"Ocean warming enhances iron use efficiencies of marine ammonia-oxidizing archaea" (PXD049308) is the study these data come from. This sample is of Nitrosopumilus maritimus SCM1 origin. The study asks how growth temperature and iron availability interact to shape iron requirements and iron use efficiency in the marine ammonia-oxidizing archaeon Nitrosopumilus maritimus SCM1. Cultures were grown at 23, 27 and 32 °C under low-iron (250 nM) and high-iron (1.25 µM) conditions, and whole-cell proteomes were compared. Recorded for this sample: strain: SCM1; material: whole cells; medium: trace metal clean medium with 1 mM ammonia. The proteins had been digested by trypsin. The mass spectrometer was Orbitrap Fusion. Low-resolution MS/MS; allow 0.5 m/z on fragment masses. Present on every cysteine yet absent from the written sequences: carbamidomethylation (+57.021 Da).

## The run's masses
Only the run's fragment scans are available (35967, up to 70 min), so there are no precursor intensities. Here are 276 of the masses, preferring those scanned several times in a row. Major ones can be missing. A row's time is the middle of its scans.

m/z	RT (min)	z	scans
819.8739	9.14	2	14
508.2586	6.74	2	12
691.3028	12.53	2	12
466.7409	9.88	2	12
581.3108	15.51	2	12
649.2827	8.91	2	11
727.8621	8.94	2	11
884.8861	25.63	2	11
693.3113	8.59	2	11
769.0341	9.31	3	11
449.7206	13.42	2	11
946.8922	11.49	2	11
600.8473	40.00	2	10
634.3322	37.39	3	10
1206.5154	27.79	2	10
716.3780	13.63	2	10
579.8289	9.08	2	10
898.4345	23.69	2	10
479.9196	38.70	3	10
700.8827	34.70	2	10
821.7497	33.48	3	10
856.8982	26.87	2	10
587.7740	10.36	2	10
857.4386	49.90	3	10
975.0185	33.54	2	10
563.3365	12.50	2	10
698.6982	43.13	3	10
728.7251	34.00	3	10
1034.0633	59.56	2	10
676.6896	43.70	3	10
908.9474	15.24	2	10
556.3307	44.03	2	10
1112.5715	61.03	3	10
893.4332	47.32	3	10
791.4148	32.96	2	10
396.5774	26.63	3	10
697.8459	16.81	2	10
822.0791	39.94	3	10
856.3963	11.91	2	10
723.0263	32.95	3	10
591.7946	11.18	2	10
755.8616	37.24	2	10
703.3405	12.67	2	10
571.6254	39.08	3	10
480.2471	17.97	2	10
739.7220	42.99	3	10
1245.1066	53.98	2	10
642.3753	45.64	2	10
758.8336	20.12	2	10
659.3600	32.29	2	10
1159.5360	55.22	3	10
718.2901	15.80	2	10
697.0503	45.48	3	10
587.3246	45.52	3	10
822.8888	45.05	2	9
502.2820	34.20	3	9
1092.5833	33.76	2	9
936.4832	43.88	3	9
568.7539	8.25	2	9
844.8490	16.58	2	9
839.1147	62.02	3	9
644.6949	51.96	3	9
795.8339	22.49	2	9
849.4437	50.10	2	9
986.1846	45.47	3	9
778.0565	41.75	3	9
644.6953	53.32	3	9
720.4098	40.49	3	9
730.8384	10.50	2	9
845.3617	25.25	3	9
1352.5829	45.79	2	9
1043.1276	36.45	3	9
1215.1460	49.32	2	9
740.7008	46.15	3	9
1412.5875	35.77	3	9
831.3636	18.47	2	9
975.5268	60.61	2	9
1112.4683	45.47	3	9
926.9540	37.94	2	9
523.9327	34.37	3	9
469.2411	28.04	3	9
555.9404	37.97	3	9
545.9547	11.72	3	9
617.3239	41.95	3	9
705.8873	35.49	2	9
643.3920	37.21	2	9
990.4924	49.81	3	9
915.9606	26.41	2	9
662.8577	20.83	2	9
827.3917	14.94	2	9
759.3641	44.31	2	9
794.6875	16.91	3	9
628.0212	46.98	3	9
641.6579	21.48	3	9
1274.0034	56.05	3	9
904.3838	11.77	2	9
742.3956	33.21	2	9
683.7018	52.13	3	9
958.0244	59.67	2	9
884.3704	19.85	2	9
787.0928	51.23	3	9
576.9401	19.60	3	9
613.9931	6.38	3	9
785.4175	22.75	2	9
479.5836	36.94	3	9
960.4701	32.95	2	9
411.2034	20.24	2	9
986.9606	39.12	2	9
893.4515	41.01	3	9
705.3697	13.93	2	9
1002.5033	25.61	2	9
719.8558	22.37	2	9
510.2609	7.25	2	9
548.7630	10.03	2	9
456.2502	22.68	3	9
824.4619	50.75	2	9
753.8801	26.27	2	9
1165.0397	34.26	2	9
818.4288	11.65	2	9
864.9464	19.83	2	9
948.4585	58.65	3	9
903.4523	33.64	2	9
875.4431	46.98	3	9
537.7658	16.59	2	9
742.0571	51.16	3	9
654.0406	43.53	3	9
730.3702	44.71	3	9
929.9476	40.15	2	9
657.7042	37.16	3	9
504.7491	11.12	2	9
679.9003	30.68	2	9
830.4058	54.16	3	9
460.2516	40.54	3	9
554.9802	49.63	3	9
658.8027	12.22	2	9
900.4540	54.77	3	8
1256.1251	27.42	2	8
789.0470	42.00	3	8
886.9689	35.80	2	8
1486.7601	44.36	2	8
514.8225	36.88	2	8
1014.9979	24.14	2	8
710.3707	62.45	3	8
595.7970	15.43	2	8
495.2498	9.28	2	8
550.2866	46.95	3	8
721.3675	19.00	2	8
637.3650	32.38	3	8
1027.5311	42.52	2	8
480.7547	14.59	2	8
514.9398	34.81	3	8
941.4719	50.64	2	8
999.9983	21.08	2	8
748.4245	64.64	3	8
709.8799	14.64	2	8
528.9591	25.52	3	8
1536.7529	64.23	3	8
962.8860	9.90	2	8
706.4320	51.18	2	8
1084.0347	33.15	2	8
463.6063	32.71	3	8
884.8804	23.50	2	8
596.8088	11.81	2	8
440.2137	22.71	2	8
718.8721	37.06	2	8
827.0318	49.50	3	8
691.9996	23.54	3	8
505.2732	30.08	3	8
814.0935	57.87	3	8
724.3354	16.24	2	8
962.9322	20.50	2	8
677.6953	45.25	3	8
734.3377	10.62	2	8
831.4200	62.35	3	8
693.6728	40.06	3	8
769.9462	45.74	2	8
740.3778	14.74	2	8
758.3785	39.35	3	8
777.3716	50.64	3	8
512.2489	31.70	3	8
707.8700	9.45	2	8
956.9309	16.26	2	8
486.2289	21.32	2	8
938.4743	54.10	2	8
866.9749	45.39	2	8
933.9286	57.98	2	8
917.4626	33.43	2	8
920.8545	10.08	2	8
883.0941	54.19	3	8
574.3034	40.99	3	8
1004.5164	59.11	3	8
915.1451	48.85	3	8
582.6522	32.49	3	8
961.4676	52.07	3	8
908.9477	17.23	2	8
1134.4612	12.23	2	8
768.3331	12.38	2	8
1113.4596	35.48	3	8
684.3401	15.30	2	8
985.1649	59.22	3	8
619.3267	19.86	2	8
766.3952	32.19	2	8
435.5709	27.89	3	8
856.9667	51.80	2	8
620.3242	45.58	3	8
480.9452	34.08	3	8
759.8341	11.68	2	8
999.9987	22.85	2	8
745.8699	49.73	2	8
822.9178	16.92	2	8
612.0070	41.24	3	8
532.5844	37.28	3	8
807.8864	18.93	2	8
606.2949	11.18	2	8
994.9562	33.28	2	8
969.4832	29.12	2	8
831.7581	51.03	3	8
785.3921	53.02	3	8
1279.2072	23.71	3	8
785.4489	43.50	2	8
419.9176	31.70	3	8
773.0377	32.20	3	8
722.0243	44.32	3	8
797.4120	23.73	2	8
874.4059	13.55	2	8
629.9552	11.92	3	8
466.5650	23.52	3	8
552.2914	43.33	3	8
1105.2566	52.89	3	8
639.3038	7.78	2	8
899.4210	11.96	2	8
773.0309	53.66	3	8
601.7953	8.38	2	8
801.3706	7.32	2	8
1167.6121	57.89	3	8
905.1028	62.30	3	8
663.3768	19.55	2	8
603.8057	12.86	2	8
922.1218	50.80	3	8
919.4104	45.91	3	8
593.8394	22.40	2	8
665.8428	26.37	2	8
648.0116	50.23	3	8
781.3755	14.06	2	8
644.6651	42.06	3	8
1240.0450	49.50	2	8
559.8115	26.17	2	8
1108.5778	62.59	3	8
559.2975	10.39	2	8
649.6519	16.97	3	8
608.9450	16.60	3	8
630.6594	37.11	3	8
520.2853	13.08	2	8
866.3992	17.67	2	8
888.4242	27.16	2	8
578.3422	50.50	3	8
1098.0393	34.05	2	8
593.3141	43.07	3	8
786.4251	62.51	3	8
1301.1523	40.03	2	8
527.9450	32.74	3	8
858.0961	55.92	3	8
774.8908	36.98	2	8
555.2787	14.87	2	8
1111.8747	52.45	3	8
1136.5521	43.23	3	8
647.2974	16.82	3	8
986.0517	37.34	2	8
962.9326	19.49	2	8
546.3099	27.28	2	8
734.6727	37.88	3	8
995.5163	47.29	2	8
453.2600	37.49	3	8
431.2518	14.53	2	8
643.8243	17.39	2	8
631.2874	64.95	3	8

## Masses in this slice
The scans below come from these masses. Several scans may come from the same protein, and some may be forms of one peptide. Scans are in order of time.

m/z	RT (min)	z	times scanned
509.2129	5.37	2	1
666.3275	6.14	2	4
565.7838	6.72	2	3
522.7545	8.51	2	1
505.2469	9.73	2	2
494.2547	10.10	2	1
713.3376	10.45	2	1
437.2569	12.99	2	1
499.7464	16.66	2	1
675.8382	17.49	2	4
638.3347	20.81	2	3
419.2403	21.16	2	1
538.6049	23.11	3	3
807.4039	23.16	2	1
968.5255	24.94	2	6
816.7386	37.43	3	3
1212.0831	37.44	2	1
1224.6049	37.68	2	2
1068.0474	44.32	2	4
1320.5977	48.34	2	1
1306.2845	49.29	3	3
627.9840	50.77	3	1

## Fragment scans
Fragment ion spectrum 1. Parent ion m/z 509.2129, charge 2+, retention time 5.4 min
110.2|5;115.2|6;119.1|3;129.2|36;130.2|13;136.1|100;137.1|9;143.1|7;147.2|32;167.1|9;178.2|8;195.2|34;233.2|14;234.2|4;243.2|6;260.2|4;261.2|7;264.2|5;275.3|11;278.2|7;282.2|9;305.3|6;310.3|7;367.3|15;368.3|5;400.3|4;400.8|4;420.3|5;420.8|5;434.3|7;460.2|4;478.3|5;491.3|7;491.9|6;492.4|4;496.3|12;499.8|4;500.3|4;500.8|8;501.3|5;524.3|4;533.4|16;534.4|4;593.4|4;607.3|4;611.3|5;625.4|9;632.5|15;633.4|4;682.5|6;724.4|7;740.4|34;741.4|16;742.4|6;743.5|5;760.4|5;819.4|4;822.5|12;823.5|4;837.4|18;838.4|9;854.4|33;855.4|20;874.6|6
Fragment matches: [(147.2, "y1"), (310.3, "y2"), (367.3, "y3"), (496.3, "y4"), (625.4, "y5"), (740.4, "y6"), (854.4, "y7"), (278.2, "b2"), (129.2, "y1-H2O"), (478.3, "y4-H2O"), (607.3, "y5-H2O"), (837.4, "y7-NH3"), (260.2, "b2-H2O"), (261.2, "b2-NH3"), (500.3, "precursor-H2O++"), (368.3, "y3 13C"), (741.4, "y6 13C"), (838.4, "y7-NH3 13C"), (855.4, "y7 13C")]
Peptide: YNDEEGYK
Probability: 0.99
Source protein: Ig family protein (Nmar_0231, A9A2Z9)

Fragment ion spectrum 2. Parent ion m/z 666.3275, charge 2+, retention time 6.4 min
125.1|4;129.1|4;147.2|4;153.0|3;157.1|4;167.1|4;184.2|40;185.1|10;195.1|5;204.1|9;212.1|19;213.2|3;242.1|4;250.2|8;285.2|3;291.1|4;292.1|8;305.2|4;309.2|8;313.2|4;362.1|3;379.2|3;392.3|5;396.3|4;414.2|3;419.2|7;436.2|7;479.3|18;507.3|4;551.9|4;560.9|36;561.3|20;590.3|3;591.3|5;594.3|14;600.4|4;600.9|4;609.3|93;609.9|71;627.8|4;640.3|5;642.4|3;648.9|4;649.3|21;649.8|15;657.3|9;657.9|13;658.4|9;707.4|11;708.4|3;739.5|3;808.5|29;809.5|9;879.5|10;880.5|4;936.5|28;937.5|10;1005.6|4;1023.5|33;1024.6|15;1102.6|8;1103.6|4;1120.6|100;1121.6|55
Fragment matches: [(147.2, "y1"), (204.1, "y2"), (305.2, "y3"), (392.3, "y4"), (479.3, "y5"), (594.3, "y6"), (707.4, "y7"), (808.5, "y8"), (879.5, "y9"), (936.5, "y10"), (1023.5, "y11"), (1120.6, "y12"), (560.9, "y12++"), (609.3, "y13++"), (212.1, "b2"), (309.2, "b3"), (396.3, "b4"), (129.1, "y1-H2O"), (1005.6, "y11-H2O"), (1102.6, "y12-H2O"), (195.1, "b2-NH3"), (291.1, "b3-H2O"), (292.1, "b3-NH3"), (379.2, "b4-NH3"), (436.2, "b5-NH3"), (507.3, "b6-NH3"), (184.2, "a2"), (657.3, "precursor-H2O++"), (708.4, "y7 13C"), (809.5, "y8 13C"), (880.5, "y9 13C"), (937.5, "y10 13C"), (1024.6, "y11 13C"), (1121.6, "y12 13C")]
Peptide: NPPSGATIDSSTGK
Probability: 0.99
Source protein: Ig family protein (Nmar_0231, A9A2Z9)

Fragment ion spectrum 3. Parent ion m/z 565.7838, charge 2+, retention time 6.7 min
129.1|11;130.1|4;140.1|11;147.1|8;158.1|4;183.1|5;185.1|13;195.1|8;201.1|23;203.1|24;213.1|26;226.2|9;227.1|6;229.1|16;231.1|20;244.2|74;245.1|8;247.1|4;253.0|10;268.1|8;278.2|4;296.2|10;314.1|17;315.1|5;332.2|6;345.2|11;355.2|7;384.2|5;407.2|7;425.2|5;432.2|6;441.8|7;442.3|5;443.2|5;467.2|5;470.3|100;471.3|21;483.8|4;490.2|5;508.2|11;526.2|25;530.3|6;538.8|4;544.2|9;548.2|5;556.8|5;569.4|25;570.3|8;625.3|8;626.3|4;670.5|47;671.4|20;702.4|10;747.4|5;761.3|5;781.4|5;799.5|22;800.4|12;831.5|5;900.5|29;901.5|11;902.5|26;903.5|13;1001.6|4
Fragment matches: [(147.1, "y1"), (244.2, "y2"), (470.3, "y4"), (569.4, "y5"), (670.5, "y6"), (799.5, "y7"), (900.5, "y8"), (1001.6, "y9"), (231.1, "b2"), (332.2, "b3"), (129.1, "y1-H2O"), (226.2, "y2-H2O"), (355.2, "y3-H2O"), (781.4, "y7-H2O"), (213.1, "b2-H2O"), (314.1, "b3-H2O"), (544.2, "b5-H2O"), (203.1, "a2"), (556.8, "precursor-H2O++"), (471.3, "y4 13C"), (570.3, "y5 13C"), (671.4, "y6 13C"), (800.4, "y7 13C"), (901.5, "y8 13C")]
Peptide: ETTETVPEPK
Probability: 0.99
Source protein: Ig family protein (Nmar_0231, A9A2Z9)

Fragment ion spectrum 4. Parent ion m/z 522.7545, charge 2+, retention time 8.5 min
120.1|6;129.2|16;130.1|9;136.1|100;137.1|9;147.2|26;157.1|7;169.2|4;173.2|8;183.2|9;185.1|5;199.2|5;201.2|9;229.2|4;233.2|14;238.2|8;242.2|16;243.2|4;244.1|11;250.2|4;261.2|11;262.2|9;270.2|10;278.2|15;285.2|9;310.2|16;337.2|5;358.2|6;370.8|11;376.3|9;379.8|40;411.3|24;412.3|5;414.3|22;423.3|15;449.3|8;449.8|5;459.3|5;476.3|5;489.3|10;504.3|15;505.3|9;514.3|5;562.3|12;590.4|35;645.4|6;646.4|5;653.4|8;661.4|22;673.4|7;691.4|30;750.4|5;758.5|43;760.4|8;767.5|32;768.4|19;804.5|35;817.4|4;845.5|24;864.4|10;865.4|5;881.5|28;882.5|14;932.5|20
Fragment matches: [(147.2, "y1"), (310.2, "y2"), (411.3, "y3"), (653.4, "y5"), (767.5, "y6"), (881.5, "y7"), (278.2, "b2"), (129.2, "y1-H2O"), (750.4, "y6-NH3"), (864.4, "y7-NH3"), (261.2, "b2-NH3"), (504.3, "b4-NH3"), (250.2, "a2"), (412.3, "y3 13C"), (768.4, "y6 13C"), (865.4, "y7-NH3 13C"), (882.5, "y7 13C")]
Peptide: YNNEITYK
Probability: 0.99
Source protein: Ig family protein (Nmar_0231, A9A2Z9)

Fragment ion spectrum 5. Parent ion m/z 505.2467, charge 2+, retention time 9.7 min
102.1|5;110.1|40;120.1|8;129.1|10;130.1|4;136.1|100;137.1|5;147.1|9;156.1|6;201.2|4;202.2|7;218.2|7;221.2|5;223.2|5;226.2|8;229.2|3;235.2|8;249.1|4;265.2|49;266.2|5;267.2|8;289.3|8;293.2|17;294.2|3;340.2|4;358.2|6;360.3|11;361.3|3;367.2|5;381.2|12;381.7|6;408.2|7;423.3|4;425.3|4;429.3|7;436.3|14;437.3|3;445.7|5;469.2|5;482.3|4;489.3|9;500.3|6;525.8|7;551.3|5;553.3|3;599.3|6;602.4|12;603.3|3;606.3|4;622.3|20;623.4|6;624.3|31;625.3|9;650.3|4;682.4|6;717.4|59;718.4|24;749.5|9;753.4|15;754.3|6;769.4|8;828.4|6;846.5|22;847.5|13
Fragment matches: [(147.1, "y1"), (218.2, "y2"), (289.3, "y3"), (360.3, "y4"), (489.3, "y5"), (602.4, "y6"), (717.4, "y7"), (846.5, "y8"), (293.2, "b2"), (408.2, "b3"), (650.3, "b5"), (129.1, "y1-H2O"), (201.2, "y2-NH3"), (828.4, "y8-H2O"), (265.2, "a2"), (622.3, "a5"), (361.3, "y4 13C"), (603.3, "y6 13C"), (718.4, "y7 13C"), (847.5, "y8 13C")]
Peptide: YEDLEAAAK
Probability: 0.99
Source protein: 3-isopropylmalate dehydratase large subunit (leuC, A9A5B7)

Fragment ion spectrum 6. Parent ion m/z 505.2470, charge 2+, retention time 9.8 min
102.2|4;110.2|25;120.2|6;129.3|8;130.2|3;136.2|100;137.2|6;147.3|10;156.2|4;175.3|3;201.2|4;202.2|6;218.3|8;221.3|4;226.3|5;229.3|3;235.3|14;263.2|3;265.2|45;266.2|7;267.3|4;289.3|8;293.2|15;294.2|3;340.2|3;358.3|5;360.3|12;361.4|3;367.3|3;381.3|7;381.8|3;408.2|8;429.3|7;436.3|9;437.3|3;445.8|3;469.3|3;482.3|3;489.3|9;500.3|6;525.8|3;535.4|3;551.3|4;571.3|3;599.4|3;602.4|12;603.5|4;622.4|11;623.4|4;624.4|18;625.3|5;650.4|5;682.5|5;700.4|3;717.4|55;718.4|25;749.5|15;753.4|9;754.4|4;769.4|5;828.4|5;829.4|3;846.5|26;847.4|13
The same precursor as scan 5 and at about the same time. Shared peaks include scan 5's y1, y2, y3, y4, y5, y6, y7 and y8.
Fragment matches: [(147.3, "y1"), (218.3, "y2"), (289.3, "y3"), (360.3, "y4"), (489.3, "y5"), (602.4, "y6"), (717.4, "y7"), (846.5, "y8"), (293.2, "b2"), (408.2, "b3"), (650.4, "b5"), (129.3, "y1-H2O"), (201.2, "y2-NH3"), (828.4, "y8-H2O"), (265.2, "a2"), (622.4, "a5"), (361.4, "y4 13C"), (603.5, "y6 13C"), (718.4, "y7 13C"), (847.4, "y8 13C")]
Peptide: YEDLEAAAK
Probability: 0.99
Source protein: 3-isopropylmalate dehydratase large subunit (leuC, A9A5B7)

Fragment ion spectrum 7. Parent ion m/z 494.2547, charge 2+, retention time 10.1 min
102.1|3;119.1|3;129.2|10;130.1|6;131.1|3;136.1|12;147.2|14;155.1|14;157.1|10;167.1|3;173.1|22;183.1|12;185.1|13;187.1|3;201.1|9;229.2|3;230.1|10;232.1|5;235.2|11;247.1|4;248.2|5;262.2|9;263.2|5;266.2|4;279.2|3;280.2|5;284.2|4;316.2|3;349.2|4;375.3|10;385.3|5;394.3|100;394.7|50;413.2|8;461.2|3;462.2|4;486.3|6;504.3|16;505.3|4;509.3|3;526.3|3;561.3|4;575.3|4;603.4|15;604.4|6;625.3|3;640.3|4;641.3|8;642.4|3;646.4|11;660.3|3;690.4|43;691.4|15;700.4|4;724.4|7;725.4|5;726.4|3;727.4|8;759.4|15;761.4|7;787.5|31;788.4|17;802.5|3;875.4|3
Fragment matches: [(147.2, "y1"), (262.2, "y2"), (375.3, "y3"), (504.3, "y4"), (603.4, "y5"), (690.4, "y6"), (787.5, "y7"), (394.3, "y7++"), (201.1, "b2"), (385.3, "b4"), (726.4, "b7"), (129.2, "y1-H2O"), (486.3, "y4-H2O"), (183.1, "b2-H2O"), (280.2, "b3-H2O"), (102.1, "a1"), (173.1, "a2"), (505.3, "y4 13C"), (604.4, "y5 13C"), (691.4, "y6 13C"), (788.4, "y7 13C")]
Peptide: EAPSVELDK
Probability: 0.99
Source protein: 3-isopropylmalate dehydratase large subunit (leuC, A9A5B7)

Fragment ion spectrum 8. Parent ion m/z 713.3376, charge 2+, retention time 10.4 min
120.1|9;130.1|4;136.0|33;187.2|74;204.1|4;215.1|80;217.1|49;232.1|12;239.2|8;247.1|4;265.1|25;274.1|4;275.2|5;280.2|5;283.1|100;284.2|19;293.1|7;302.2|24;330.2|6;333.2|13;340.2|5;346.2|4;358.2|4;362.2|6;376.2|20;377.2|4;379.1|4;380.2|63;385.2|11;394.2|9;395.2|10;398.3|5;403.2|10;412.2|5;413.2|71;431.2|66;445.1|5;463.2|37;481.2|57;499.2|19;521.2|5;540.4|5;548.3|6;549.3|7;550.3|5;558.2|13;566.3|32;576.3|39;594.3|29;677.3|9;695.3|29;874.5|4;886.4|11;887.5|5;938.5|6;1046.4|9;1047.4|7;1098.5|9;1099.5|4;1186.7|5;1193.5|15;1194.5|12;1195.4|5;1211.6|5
Fragment matches: [(275.2, "y3"), (346.2, "y4"), (576.3, "y6"), (677.3, "y7"), (938.5, "y9"), (1098.5, "y10"), (1211.6, "y11"), (215.1, "b2"), (130.1, "y1-NH3"), (558.2, "y6-H2O"), (1193.5, "y11-H2O"), (187.2, "a2"), (1099.5, "y10 13C"), (1194.5, "y11-H2O 13C")]
Peptide: LTLCNM[+15.9949]TTEAGAK
Probability: 0.90
Source protein: 3-isopropylmalate dehydratase large subunit (leuC, A9A5B7)

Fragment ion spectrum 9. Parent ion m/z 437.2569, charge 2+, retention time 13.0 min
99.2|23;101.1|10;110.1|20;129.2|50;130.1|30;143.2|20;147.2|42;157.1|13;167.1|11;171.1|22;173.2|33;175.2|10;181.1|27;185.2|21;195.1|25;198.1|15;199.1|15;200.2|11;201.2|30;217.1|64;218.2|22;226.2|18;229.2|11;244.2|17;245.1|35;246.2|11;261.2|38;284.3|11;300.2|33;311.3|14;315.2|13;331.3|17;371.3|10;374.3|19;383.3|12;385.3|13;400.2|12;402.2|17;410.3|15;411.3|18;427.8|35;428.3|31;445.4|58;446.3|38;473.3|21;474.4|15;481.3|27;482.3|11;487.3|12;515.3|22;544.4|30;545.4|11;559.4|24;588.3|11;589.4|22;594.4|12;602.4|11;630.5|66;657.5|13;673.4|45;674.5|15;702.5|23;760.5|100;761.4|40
Fragment matches: [(147.2, "y1"), (473.3, "y4"), (602.4, "y5"), (673.4, "y6"), (760.5, "y7"), (201.2, "b2"), (515.3, "b5"), (129.2, "y1-H2O"), (229.2, "y2-NH3"), (383.3, "b4-H2O"), (173.2, "a2"), (244.2, "a3"), (428.3, "precursor-H2O++"), (674.5, "y6 13C"), (761.4, "y7 13C")]
Peptide: ISAENIVK
Probability: 0.99
Source protein: 3-isopropylmalate dehydratase large subunit (leuC, A9A5B7)

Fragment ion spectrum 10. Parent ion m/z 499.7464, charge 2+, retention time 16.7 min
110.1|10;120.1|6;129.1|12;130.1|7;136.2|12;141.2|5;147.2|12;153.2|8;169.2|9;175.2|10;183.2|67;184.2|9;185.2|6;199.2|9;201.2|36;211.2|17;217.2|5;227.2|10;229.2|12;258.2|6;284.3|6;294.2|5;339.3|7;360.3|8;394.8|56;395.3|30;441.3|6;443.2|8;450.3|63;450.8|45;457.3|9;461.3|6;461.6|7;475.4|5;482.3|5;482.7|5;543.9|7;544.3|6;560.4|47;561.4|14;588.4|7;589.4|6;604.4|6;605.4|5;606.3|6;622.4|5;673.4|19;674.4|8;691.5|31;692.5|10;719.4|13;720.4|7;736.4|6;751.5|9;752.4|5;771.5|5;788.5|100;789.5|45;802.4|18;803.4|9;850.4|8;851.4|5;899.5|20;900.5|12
Fragment matches: [(147.2, "y1"), (294.2, "y2"), (457.3, "y3"), (673.4, "y5"), (802.4, "y6"), (899.5, "y7"), (450.3, "y7++"), (129.1, "y1-H2O"), (169.2, "a2"), (120.1, "imm F"), (136.2, "imm Y"), (674.4, "y5 13C"), (803.4, "y6 13C"), (900.5, "y7 13C")]
Peptide: VPETDYFK
Probability: 0.90
Source protein: 3-isopropylmalate dehydratase large subunit (leuC, A9A5B7)

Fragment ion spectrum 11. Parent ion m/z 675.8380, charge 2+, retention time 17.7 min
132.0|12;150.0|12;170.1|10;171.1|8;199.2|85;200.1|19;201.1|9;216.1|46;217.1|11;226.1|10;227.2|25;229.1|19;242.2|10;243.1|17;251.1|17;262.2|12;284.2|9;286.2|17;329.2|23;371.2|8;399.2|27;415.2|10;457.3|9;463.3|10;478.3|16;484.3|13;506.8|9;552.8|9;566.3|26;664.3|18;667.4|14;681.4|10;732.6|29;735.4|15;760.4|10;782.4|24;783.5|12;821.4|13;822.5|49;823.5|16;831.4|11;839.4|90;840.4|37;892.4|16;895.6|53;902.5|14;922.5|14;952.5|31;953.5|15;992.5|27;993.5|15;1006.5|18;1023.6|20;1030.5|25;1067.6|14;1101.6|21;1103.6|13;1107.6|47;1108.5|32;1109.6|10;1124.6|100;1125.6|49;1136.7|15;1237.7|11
Fragment matches: [(566.3, "y5"), (681.4, "y6"), (782.4, "y7"), (839.4, "y8"), (952.5, "y9"), (1067.6, "y10"), (1124.6, "y11"), (1237.7, "y12"), (227.2, "b2"), (284.2, "b3"), (399.2, "b4"), (664.3, "y6-NH3"), (821.4, "y8-H2O"), (199.2, "a2"), (371.2, "a4"), (783.5, "y7 13C"), (840.4, "y8 13C"), (953.5, "y9 13C"), (1125.6, "y11 13C")]
Peptide: IIGDIGTDGGNYR
Probability: 0.99
Source protein: 3-isopropylmalate dehydratase large subunit (leuC, A9A5B7)

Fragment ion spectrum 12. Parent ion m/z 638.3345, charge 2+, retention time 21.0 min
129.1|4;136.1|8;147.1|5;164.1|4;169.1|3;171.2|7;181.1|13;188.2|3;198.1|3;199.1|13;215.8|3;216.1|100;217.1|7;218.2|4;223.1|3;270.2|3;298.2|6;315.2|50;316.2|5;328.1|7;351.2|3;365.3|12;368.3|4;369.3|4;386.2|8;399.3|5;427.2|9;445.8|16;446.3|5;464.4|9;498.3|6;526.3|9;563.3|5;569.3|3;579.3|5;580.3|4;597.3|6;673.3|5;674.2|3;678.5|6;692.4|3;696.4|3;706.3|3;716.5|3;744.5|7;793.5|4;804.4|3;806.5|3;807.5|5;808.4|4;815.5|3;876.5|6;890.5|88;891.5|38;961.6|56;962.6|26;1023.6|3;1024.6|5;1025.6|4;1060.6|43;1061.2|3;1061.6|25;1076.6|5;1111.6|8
Fragment matches: [(147.1, "y1"), (218.2, "y2"), (365.3, "y3"), (464.4, "y4"), (563.3, "y5"), (678.5, "y6"), (793.5, "y7"), (890.5, "y8"), (445.8, "y8++"), (961.6, "y9"), (1060.6, "y10"), (216.1, "b2"), (315.2, "b3"), (386.2, "b4"), (129.1, "y1-H2O"), (198.1, "b2-H2O"), (199.1, "b2-NH3"), (298.2, "b3-NH3"), (368.3, "b4-H2O"), (696.4, "b7-NH3"), (1111.6, "b11-H2O"), (188.2, "a2"), (891.5, "y8 13C"), (962.6, "y9 13C")]
Peptide: SQVAPDDVVFAK
Probability: 0.99
Source protein: 3-isopropylmalate dehydratase large subunit (leuC, A9A5B7)

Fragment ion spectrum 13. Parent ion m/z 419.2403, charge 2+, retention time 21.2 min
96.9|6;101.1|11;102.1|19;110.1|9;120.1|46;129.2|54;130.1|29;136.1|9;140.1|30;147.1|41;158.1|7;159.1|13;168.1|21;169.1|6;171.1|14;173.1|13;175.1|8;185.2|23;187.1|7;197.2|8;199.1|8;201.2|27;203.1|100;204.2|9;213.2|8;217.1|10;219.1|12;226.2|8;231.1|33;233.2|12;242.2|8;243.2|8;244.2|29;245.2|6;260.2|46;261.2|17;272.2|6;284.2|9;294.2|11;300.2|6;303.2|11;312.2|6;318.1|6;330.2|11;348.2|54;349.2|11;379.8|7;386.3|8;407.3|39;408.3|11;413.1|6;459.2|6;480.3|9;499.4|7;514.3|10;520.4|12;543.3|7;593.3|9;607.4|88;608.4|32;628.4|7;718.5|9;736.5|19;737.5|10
Fragment matches: [(147.1, "y1"), (260.2, "y2"), (407.3, "y3"), (520.4, "y4"), (607.4, "y5"), (736.5, "y6"), (231.1, "b2"), (318.1, "b3"), (129.2, "y1-H2O"), (242.2, "y2-H2O"), (718.5, "y6-H2O"), (213.2, "b2-H2O"), (300.2, "b3-H2O"), (203.1, "a2"), (120.1, "imm F"), (408.3, "y3 13C"), (608.4, "y5 13C"), (737.5, "y6 13C")]
Peptide: TESLFLK
Probability: 0.99
Source protein: Proteasome assembly chaperone 3 (Nmar_1598, A9A616)

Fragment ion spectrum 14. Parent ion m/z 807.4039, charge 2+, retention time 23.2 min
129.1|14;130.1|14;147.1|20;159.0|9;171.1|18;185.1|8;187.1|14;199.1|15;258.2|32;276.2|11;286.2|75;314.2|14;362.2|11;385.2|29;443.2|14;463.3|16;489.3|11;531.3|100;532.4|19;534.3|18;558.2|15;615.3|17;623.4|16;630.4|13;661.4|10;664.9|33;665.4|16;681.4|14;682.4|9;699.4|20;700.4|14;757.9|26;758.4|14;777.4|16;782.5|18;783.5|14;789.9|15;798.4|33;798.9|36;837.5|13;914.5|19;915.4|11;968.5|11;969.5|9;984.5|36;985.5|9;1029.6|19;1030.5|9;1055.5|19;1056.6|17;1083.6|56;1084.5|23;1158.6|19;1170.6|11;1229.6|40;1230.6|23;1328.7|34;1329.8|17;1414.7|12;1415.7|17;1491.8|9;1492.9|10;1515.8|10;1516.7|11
Fragment matches: [(147.1, "y1"), (276.2, "y2"), (531.3, "y5"), (630.4, "y6"), (777.4, "y7"), (914.5, "y8"), (1029.6, "y9"), (1158.6, "y10"), (1229.6, "y11"), (615.3, "y11++"), (1328.7, "y12"), (664.9, "y12++"), (757.9, "y13++"), (286.2, "b2"), (385.2, "b3"), (837.5, "b7"), (984.5, "b8"), (1083.6, "b9"), (129.1, "y1-H2O"), (130.1, "y1-NH3"), (258.2, "a2"), (798.4, "precursor-H2O++"), (159.0, "imm W"), (532.4, "y5 13C"), (915.4, "y8 13C"), (985.5, "b8 13C"), (1030.5, "y9 13C"), (1084.5, "b9 13C"), (1230.6, "y11 13C"), (1329.8, "y12 13C")]
Peptide: VWVAEDHFVPSAEK
Probability: 0.99
Source protein: 3-isopropylmalate dehydratase large subunit (leuC, A9A5B7)

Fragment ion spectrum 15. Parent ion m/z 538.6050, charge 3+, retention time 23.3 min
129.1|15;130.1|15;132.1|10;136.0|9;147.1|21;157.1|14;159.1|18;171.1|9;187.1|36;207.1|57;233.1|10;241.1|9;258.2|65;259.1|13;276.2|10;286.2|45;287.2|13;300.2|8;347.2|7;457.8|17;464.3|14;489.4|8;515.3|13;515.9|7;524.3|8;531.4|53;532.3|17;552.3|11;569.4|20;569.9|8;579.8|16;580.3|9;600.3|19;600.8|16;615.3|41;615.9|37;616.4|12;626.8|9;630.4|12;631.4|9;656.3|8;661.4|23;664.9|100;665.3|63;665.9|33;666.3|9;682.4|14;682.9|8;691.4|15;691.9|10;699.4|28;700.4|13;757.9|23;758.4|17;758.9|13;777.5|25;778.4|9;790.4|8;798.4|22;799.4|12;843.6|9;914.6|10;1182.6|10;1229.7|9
The same neutral mass as scan 14, at another charge and at about the same time. Shared peaks include scan 14's y5, y6, y7, y8, y11, y11++, y12++ and y13++.
Fragment matches: [(147.1, "y1"), (276.2, "y2"), (347.2, "y3"), (531.4, "y5"), (630.4, "y6"), (777.5, "y7"), (914.6, "y8"), (457.8, "y8++"), (515.3, "y9++"), (579.8, "y10++"), (1229.7, "y11"), (615.3, "y11++"), (664.9, "y12++"), (757.9, "y13++"), (286.2, "b2"), (129.1, "y1-H2O"), (130.1, "y1-NH3"), (682.4, "b6-H2O"), (258.2, "a2"), (159.1, "imm W"), (532.3, "y5 13C"), (778.4, "y7 13C")]
Peptide: VWVAEDHFVPSAEK
Probability: 0.99
Source protein: 3-isopropylmalate dehydratase large subunit (leuC, A9A5B7)

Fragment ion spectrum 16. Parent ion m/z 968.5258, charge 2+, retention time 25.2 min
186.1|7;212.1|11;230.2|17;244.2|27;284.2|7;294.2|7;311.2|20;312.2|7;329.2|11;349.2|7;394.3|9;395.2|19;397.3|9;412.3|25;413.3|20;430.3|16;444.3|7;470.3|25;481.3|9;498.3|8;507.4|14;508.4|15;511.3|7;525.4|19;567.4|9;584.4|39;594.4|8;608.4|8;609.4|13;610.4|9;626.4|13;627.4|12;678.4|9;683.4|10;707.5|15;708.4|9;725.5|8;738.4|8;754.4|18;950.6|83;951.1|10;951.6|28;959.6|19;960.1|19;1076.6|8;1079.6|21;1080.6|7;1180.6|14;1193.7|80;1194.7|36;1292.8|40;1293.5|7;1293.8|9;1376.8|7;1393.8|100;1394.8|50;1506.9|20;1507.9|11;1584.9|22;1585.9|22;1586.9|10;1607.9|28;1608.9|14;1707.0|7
Fragment matches: [(244.2, "y2"), (470.3, "y4"), (584.4, "y5"), (683.4, "y6"), (754.4, "y7"), (950.6, "y9"), (1079.6, "y10"), (1193.7, "y11"), (1292.8, "y12"), (1393.8, "y13"), (1506.9, "y14"), (1607.9, "y15"), (1707.0, "y16"), (230.2, "b2"), (329.2, "b3"), (430.3, "b4"), (567.4, "y5-NH3"), (1376.8, "y13-NH3"), (212.1, "b2-H2O"), (311.2, "b3-H2O"), (412.3, "b4-H2O"), (525.4, "b5-H2O"), (626.4, "b6-H2O"), (725.5, "b7-H2O"), (959.6, "precursor-H2O++"), (1080.6, "y10 13C"), (1194.7, "y11 13C"), (1394.8, "y13 13C"), (1507.9, "y14 13C"), (1608.9, "y15 13C")]
Peptide: QTVTITVNEPVAVNPEPK
Probability: 0.99
Source protein: Ig family protein (Nmar_0231, A9A2Z9)

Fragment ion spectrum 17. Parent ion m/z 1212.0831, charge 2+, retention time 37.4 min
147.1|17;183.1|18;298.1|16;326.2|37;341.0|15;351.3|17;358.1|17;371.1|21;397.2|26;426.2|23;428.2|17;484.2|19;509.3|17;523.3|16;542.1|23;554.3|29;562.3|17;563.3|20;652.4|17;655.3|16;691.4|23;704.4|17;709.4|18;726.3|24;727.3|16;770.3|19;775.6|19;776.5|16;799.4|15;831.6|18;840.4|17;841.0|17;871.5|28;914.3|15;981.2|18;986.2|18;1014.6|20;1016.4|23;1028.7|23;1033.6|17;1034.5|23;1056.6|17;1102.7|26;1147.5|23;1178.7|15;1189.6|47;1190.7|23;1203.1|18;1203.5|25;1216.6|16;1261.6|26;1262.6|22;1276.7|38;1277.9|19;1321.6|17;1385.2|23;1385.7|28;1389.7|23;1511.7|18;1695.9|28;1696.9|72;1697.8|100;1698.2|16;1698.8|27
Fragment matches: [(147.1, "y1"), (562.3, "y6"), (704.4, "y8"), (775.6, "y9"), (1102.7, "y12"), (1189.6, "y13"), (1276.7, "y14"), (1389.7, "y15"), (326.2, "b3"), (554.3, "b5"), (770.3, "b7"), (871.5, "b8"), (1034.5, "b9"), (1147.5, "b10"), (1321.6, "b12"), (1016.4, "b9-H2O"), (1216.6, "b11-H2O"), (298.1, "a3"), (397.2, "a4"), (1203.1, "precursor-H2O++"), (1190.7, "y13 13C")]
Peptide: MGHVESETYLSSPMVAAASAVTGK
Probability: 0.99
Source protein: 3-isopropylmalate dehydratase large subunit (leuC, A9A5B7)

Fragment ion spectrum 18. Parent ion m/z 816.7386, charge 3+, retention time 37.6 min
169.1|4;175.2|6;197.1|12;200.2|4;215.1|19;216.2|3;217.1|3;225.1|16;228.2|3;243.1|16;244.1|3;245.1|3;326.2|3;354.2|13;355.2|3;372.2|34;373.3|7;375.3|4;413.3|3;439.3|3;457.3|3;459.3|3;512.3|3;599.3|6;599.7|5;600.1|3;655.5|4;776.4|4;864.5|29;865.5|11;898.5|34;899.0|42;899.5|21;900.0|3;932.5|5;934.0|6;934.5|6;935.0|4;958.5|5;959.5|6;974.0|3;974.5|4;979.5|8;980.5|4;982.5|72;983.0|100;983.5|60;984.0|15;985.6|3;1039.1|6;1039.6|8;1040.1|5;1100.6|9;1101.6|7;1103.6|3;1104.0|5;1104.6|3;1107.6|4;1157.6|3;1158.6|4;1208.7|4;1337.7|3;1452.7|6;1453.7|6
Fragment matches: [(175.2, "y1"), (864.5, "y7"), (979.5, "y8"), (1107.6, "y9"), (1208.7, "y10"), (1337.7, "y11"), (1452.7, "y12"), (776.4, "y13++"), (898.5, "y15++"), (934.0, "y16++"), (982.5, "y17++"), (1039.1, "y18++"), (1103.6, "y19++"), (243.1, "b2"), (372.2, "b3"), (225.1, "b2-H2O"), (354.2, "b3-H2O"), (215.1, "a2"), (457.3, "a4"), (355.2, "b3-H2O 13C"), (373.3, "b3 13C"), (865.5, "y7 13C"), (980.5, "y8 13C"), (1453.7, "y12 13C")]
Peptide: ELEIPAPFVDETKDPQSYVDR
Probability: 0.99
Source protein: Ig family protein (Nmar_0231, A9A2Z9)

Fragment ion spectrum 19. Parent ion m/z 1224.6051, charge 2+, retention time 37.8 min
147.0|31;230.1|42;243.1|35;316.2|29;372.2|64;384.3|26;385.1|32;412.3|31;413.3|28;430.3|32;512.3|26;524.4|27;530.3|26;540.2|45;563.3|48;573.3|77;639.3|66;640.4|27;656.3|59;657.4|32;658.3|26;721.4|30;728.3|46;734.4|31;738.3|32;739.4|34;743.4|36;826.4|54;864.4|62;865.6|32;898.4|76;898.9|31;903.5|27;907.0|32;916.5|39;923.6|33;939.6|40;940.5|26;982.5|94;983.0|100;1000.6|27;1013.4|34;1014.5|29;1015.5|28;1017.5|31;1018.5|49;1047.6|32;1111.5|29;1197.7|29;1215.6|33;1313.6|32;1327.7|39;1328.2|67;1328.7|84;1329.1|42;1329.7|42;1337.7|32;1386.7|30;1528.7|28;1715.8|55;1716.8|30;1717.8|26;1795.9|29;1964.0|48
Same neutral mass as scan 18, at another charge and at about the same time. Recurring here: that scan's b2, b3, y7, y11, y15++ and y17++.
Fragment matches: [(639.3, "y5"), (864.4, "y7"), (1337.7, "y11"), (1795.9, "y15"), (898.4, "y15++"), (1964.0, "y17"), (982.5, "y17++"), (243.1, "b2"), (372.2, "b3"), (1111.5, "b10"), (1215.6, "precursor-H2O++"), (640.4, "y5 13C"), (865.6, "y7 13C")]
Peptide: ELEIPAPFVDETKDPQSYVDR
Probability: 0.90
Source protein: Ig family protein (Nmar_0231, A9A2Z9)

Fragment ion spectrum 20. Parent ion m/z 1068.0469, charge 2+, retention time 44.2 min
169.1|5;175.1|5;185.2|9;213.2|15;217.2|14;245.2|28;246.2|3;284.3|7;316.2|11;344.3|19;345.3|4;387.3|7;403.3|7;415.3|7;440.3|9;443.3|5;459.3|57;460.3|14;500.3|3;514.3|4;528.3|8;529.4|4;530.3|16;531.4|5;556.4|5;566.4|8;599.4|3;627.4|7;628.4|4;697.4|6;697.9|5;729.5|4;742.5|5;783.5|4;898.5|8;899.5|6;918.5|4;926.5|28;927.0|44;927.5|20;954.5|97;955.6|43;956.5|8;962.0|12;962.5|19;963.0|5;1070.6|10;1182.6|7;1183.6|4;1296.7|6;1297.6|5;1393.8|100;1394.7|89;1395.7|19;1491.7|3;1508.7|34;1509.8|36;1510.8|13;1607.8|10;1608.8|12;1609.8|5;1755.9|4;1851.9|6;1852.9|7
Fragment matches: [(175.1, "y1"), (403.3, "y3"), (566.4, "y4"), (729.5, "y5"), (954.5, "y7"), (1182.6, "y9"), (1296.7, "y10"), (1393.8, "y11"), (697.4, "y11++"), (1508.7, "y12"), (1607.8, "y13"), (1851.9, "y15"), (926.5, "y15++"), (962.0, "y16++"), (213.2, "b2"), (284.3, "b3"), (528.3, "b5"), (627.4, "b6"), (742.5, "b7"), (1491.7, "y12-NH3"), (185.2, "a2"), (500.3, "a5"), (599.4, "a6"), (628.4, "b6 13C"), (955.6, "y7 13C"), (1183.6, "y9 13C"), (1297.6, "y10 13C"), (1394.7, "y11 13C"), (1509.8, "y12 13C"), (1608.8, "y13 13C"), (1852.9, "y15 13C")]
Peptide: VLAPFVDPNLDPQYYVER
Probability: 0.99
Source protein: Ig family protein (Nmar_0231, A9A2Z9)

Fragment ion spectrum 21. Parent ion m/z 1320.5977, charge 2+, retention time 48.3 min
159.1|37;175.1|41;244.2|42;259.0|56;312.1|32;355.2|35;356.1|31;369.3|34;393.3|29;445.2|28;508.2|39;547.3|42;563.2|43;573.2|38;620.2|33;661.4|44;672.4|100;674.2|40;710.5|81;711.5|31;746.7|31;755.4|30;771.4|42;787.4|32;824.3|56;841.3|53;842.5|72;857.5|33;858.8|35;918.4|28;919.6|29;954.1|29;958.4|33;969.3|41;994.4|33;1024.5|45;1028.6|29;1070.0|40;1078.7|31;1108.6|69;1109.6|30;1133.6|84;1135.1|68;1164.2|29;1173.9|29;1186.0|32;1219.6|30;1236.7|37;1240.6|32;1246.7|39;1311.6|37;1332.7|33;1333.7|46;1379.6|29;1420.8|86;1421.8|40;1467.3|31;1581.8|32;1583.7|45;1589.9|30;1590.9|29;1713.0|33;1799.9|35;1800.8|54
Fragment matches: [(244.2, "y2"), (672.4, "y6"), (771.4, "y7"), (842.5, "y8"), (1133.6, "y10"), (1246.7, "y11"), (1333.7, "y12"), (1420.8, "y13"), (1583.7, "y14"), (1713.0, "y15"), (1799.9, "y16"), (841.3, "b6"), (824.3, "b6-NH3"), (1311.6, "precursor-H2O++"), (1421.8, "y13 13C")]
Peptide: WFDDNYSEYSSIYQAVGLEEPK
Probability: 0.99
Source protein: Ig family protein (Nmar_0231, A9A2Z9)

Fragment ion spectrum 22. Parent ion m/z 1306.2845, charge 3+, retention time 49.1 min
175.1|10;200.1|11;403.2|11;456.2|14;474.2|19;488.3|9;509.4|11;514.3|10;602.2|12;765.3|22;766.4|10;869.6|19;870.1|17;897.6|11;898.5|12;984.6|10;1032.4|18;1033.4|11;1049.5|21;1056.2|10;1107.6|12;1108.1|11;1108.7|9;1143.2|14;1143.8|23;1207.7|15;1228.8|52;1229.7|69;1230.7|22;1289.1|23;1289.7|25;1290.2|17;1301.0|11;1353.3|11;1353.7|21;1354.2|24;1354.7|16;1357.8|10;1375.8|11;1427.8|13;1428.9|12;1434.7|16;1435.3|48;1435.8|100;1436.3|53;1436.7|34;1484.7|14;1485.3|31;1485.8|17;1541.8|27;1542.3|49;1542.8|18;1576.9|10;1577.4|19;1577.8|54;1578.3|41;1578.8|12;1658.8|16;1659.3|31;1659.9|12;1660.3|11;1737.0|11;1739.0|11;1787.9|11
Fragment matches: [(175.1, "y1"), (897.6, "y8"), (984.6, "y9"), (1228.8, "y11"), (1427.8, "y13"), (1737.0, "y16"), (1289.1, "y23++"), (1353.3, "y24++"), (1434.7, "y25++"), (1484.7, "y26++"), (1576.9, "y28++"), (403.2, "b4"), (474.2, "b5"), (602.2, "b6"), (765.3, "b7"), (1049.5, "b10"), (456.2, "b5-H2O"), (1032.4, "b10-NH3"), (766.4, "b7 13C"), (1033.4, "b10-NH3 13C"), (1428.9, "y13 13C")]
Peptide: GDDDAQYANVYEYEASEMEPLVAKPFSPENIAVVR
Probability: 0.90
Source protein: 3-isopropylmalate dehydratase large subunit (leuC, A9A5B7)

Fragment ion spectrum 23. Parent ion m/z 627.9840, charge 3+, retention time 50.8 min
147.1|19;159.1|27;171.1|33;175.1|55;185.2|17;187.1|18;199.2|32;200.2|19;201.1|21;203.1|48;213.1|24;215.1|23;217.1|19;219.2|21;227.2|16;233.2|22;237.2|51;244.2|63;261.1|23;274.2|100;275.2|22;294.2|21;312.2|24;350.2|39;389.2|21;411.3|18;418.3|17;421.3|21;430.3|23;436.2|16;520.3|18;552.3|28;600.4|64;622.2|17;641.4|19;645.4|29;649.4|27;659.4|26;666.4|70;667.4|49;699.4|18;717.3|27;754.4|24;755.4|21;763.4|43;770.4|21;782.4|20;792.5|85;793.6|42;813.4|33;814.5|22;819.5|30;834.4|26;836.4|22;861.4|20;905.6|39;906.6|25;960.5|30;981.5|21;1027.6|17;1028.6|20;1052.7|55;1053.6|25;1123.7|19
Fragment matches: [(147.1, "y1"), (244.2, "y2"), (187.1, "y3++"), (430.3, "y4"), (600.4, "y6"), (699.4, "y7"), (350.2, "y7++"), (770.4, "y8"), (836.4, "b7"), (227.2, "y2-NH3"), (237.2, "a2")]
Peptide: TYPEMTIFEAVGLGEPK
Probability: 0.99
Source protein: Ig family protein (Nmar_0231, A9A2Z9)

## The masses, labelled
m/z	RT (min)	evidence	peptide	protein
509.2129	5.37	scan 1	YNDEEGYK	Ig family protein (A9A2Z9)
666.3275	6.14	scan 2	NPPSGATIDSSTGK	Ig family protein (A9A2Z9)
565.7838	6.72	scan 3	ETTETVPEPK	Ig family protein (A9A2Z9)
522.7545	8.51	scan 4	YNNEITYK	Ig family protein (A9A2Z9)
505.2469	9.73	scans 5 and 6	YEDLEAAAK	leuC
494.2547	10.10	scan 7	EAPSVELDK	leuC
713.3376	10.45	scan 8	LTLCNM[+15.9949]TTEAGAK	leuC
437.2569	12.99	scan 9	ISAENIVK	leuC
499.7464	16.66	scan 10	VPETDYFK	leuC
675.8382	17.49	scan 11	IIGDIGTDGGNYR	leuC
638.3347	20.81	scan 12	SQVAPDDVVFAK	leuC
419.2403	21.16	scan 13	TESLFLK	Proteasome assembly chaperone 3 (A9A616)
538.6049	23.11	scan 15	VWVAEDHFVPSAEK	leuC
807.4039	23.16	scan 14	VWVAEDHFVPSAEK	leuC
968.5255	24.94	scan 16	QTVTITVNEPVAVNPEPK	Ig family protein (A9A2Z9)
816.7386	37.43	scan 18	ELEIPAPFVDETKDPQSYVDR	Ig family protein (A9A2Z9)
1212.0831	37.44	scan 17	MGHVESETYLSSPMVAAASAVTGK	leuC
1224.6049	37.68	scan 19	ELEIPAPFVDETKDPQSYVDR	Ig family protein (A9A2Z9)
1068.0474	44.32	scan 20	VLAPFVDPNLDPQYYVER	Ig family protein (A9A2Z9)
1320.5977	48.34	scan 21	WFDDNYSEYSSIYQAVGLEEPK	Ig family protein (A9A2Z9)
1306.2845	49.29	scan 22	GDDDAQYANVYEYEASEMEPLVAKPFSPENIAVVR	leuC
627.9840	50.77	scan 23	TYPEMTIFEAVGLGEPK	Ig family protein (A9A2Z9)

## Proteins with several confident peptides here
- Scans 1, 2, 3, 4, 16, 18, 19, 20, 21 and 23: 9 peptides of Ig family protein (Nmar_0231, A9A2Z9). These scans cover residues 166-179, 211-238, 253-281, 333-380 and 386-402 of its 556 residues.
- Scans 5, 6, 7, 8, 9, 10, 11, 12, 14, 15, 17 and 22: 10 peptides of 3-isopropylmalate dehydratase large subunit (leuC, A9A5B7). These scans cover residues 15-26, 63-84, 162-169, 187-199, 217-229, 256-299, 310-318 and 392-415 of its 422 residues.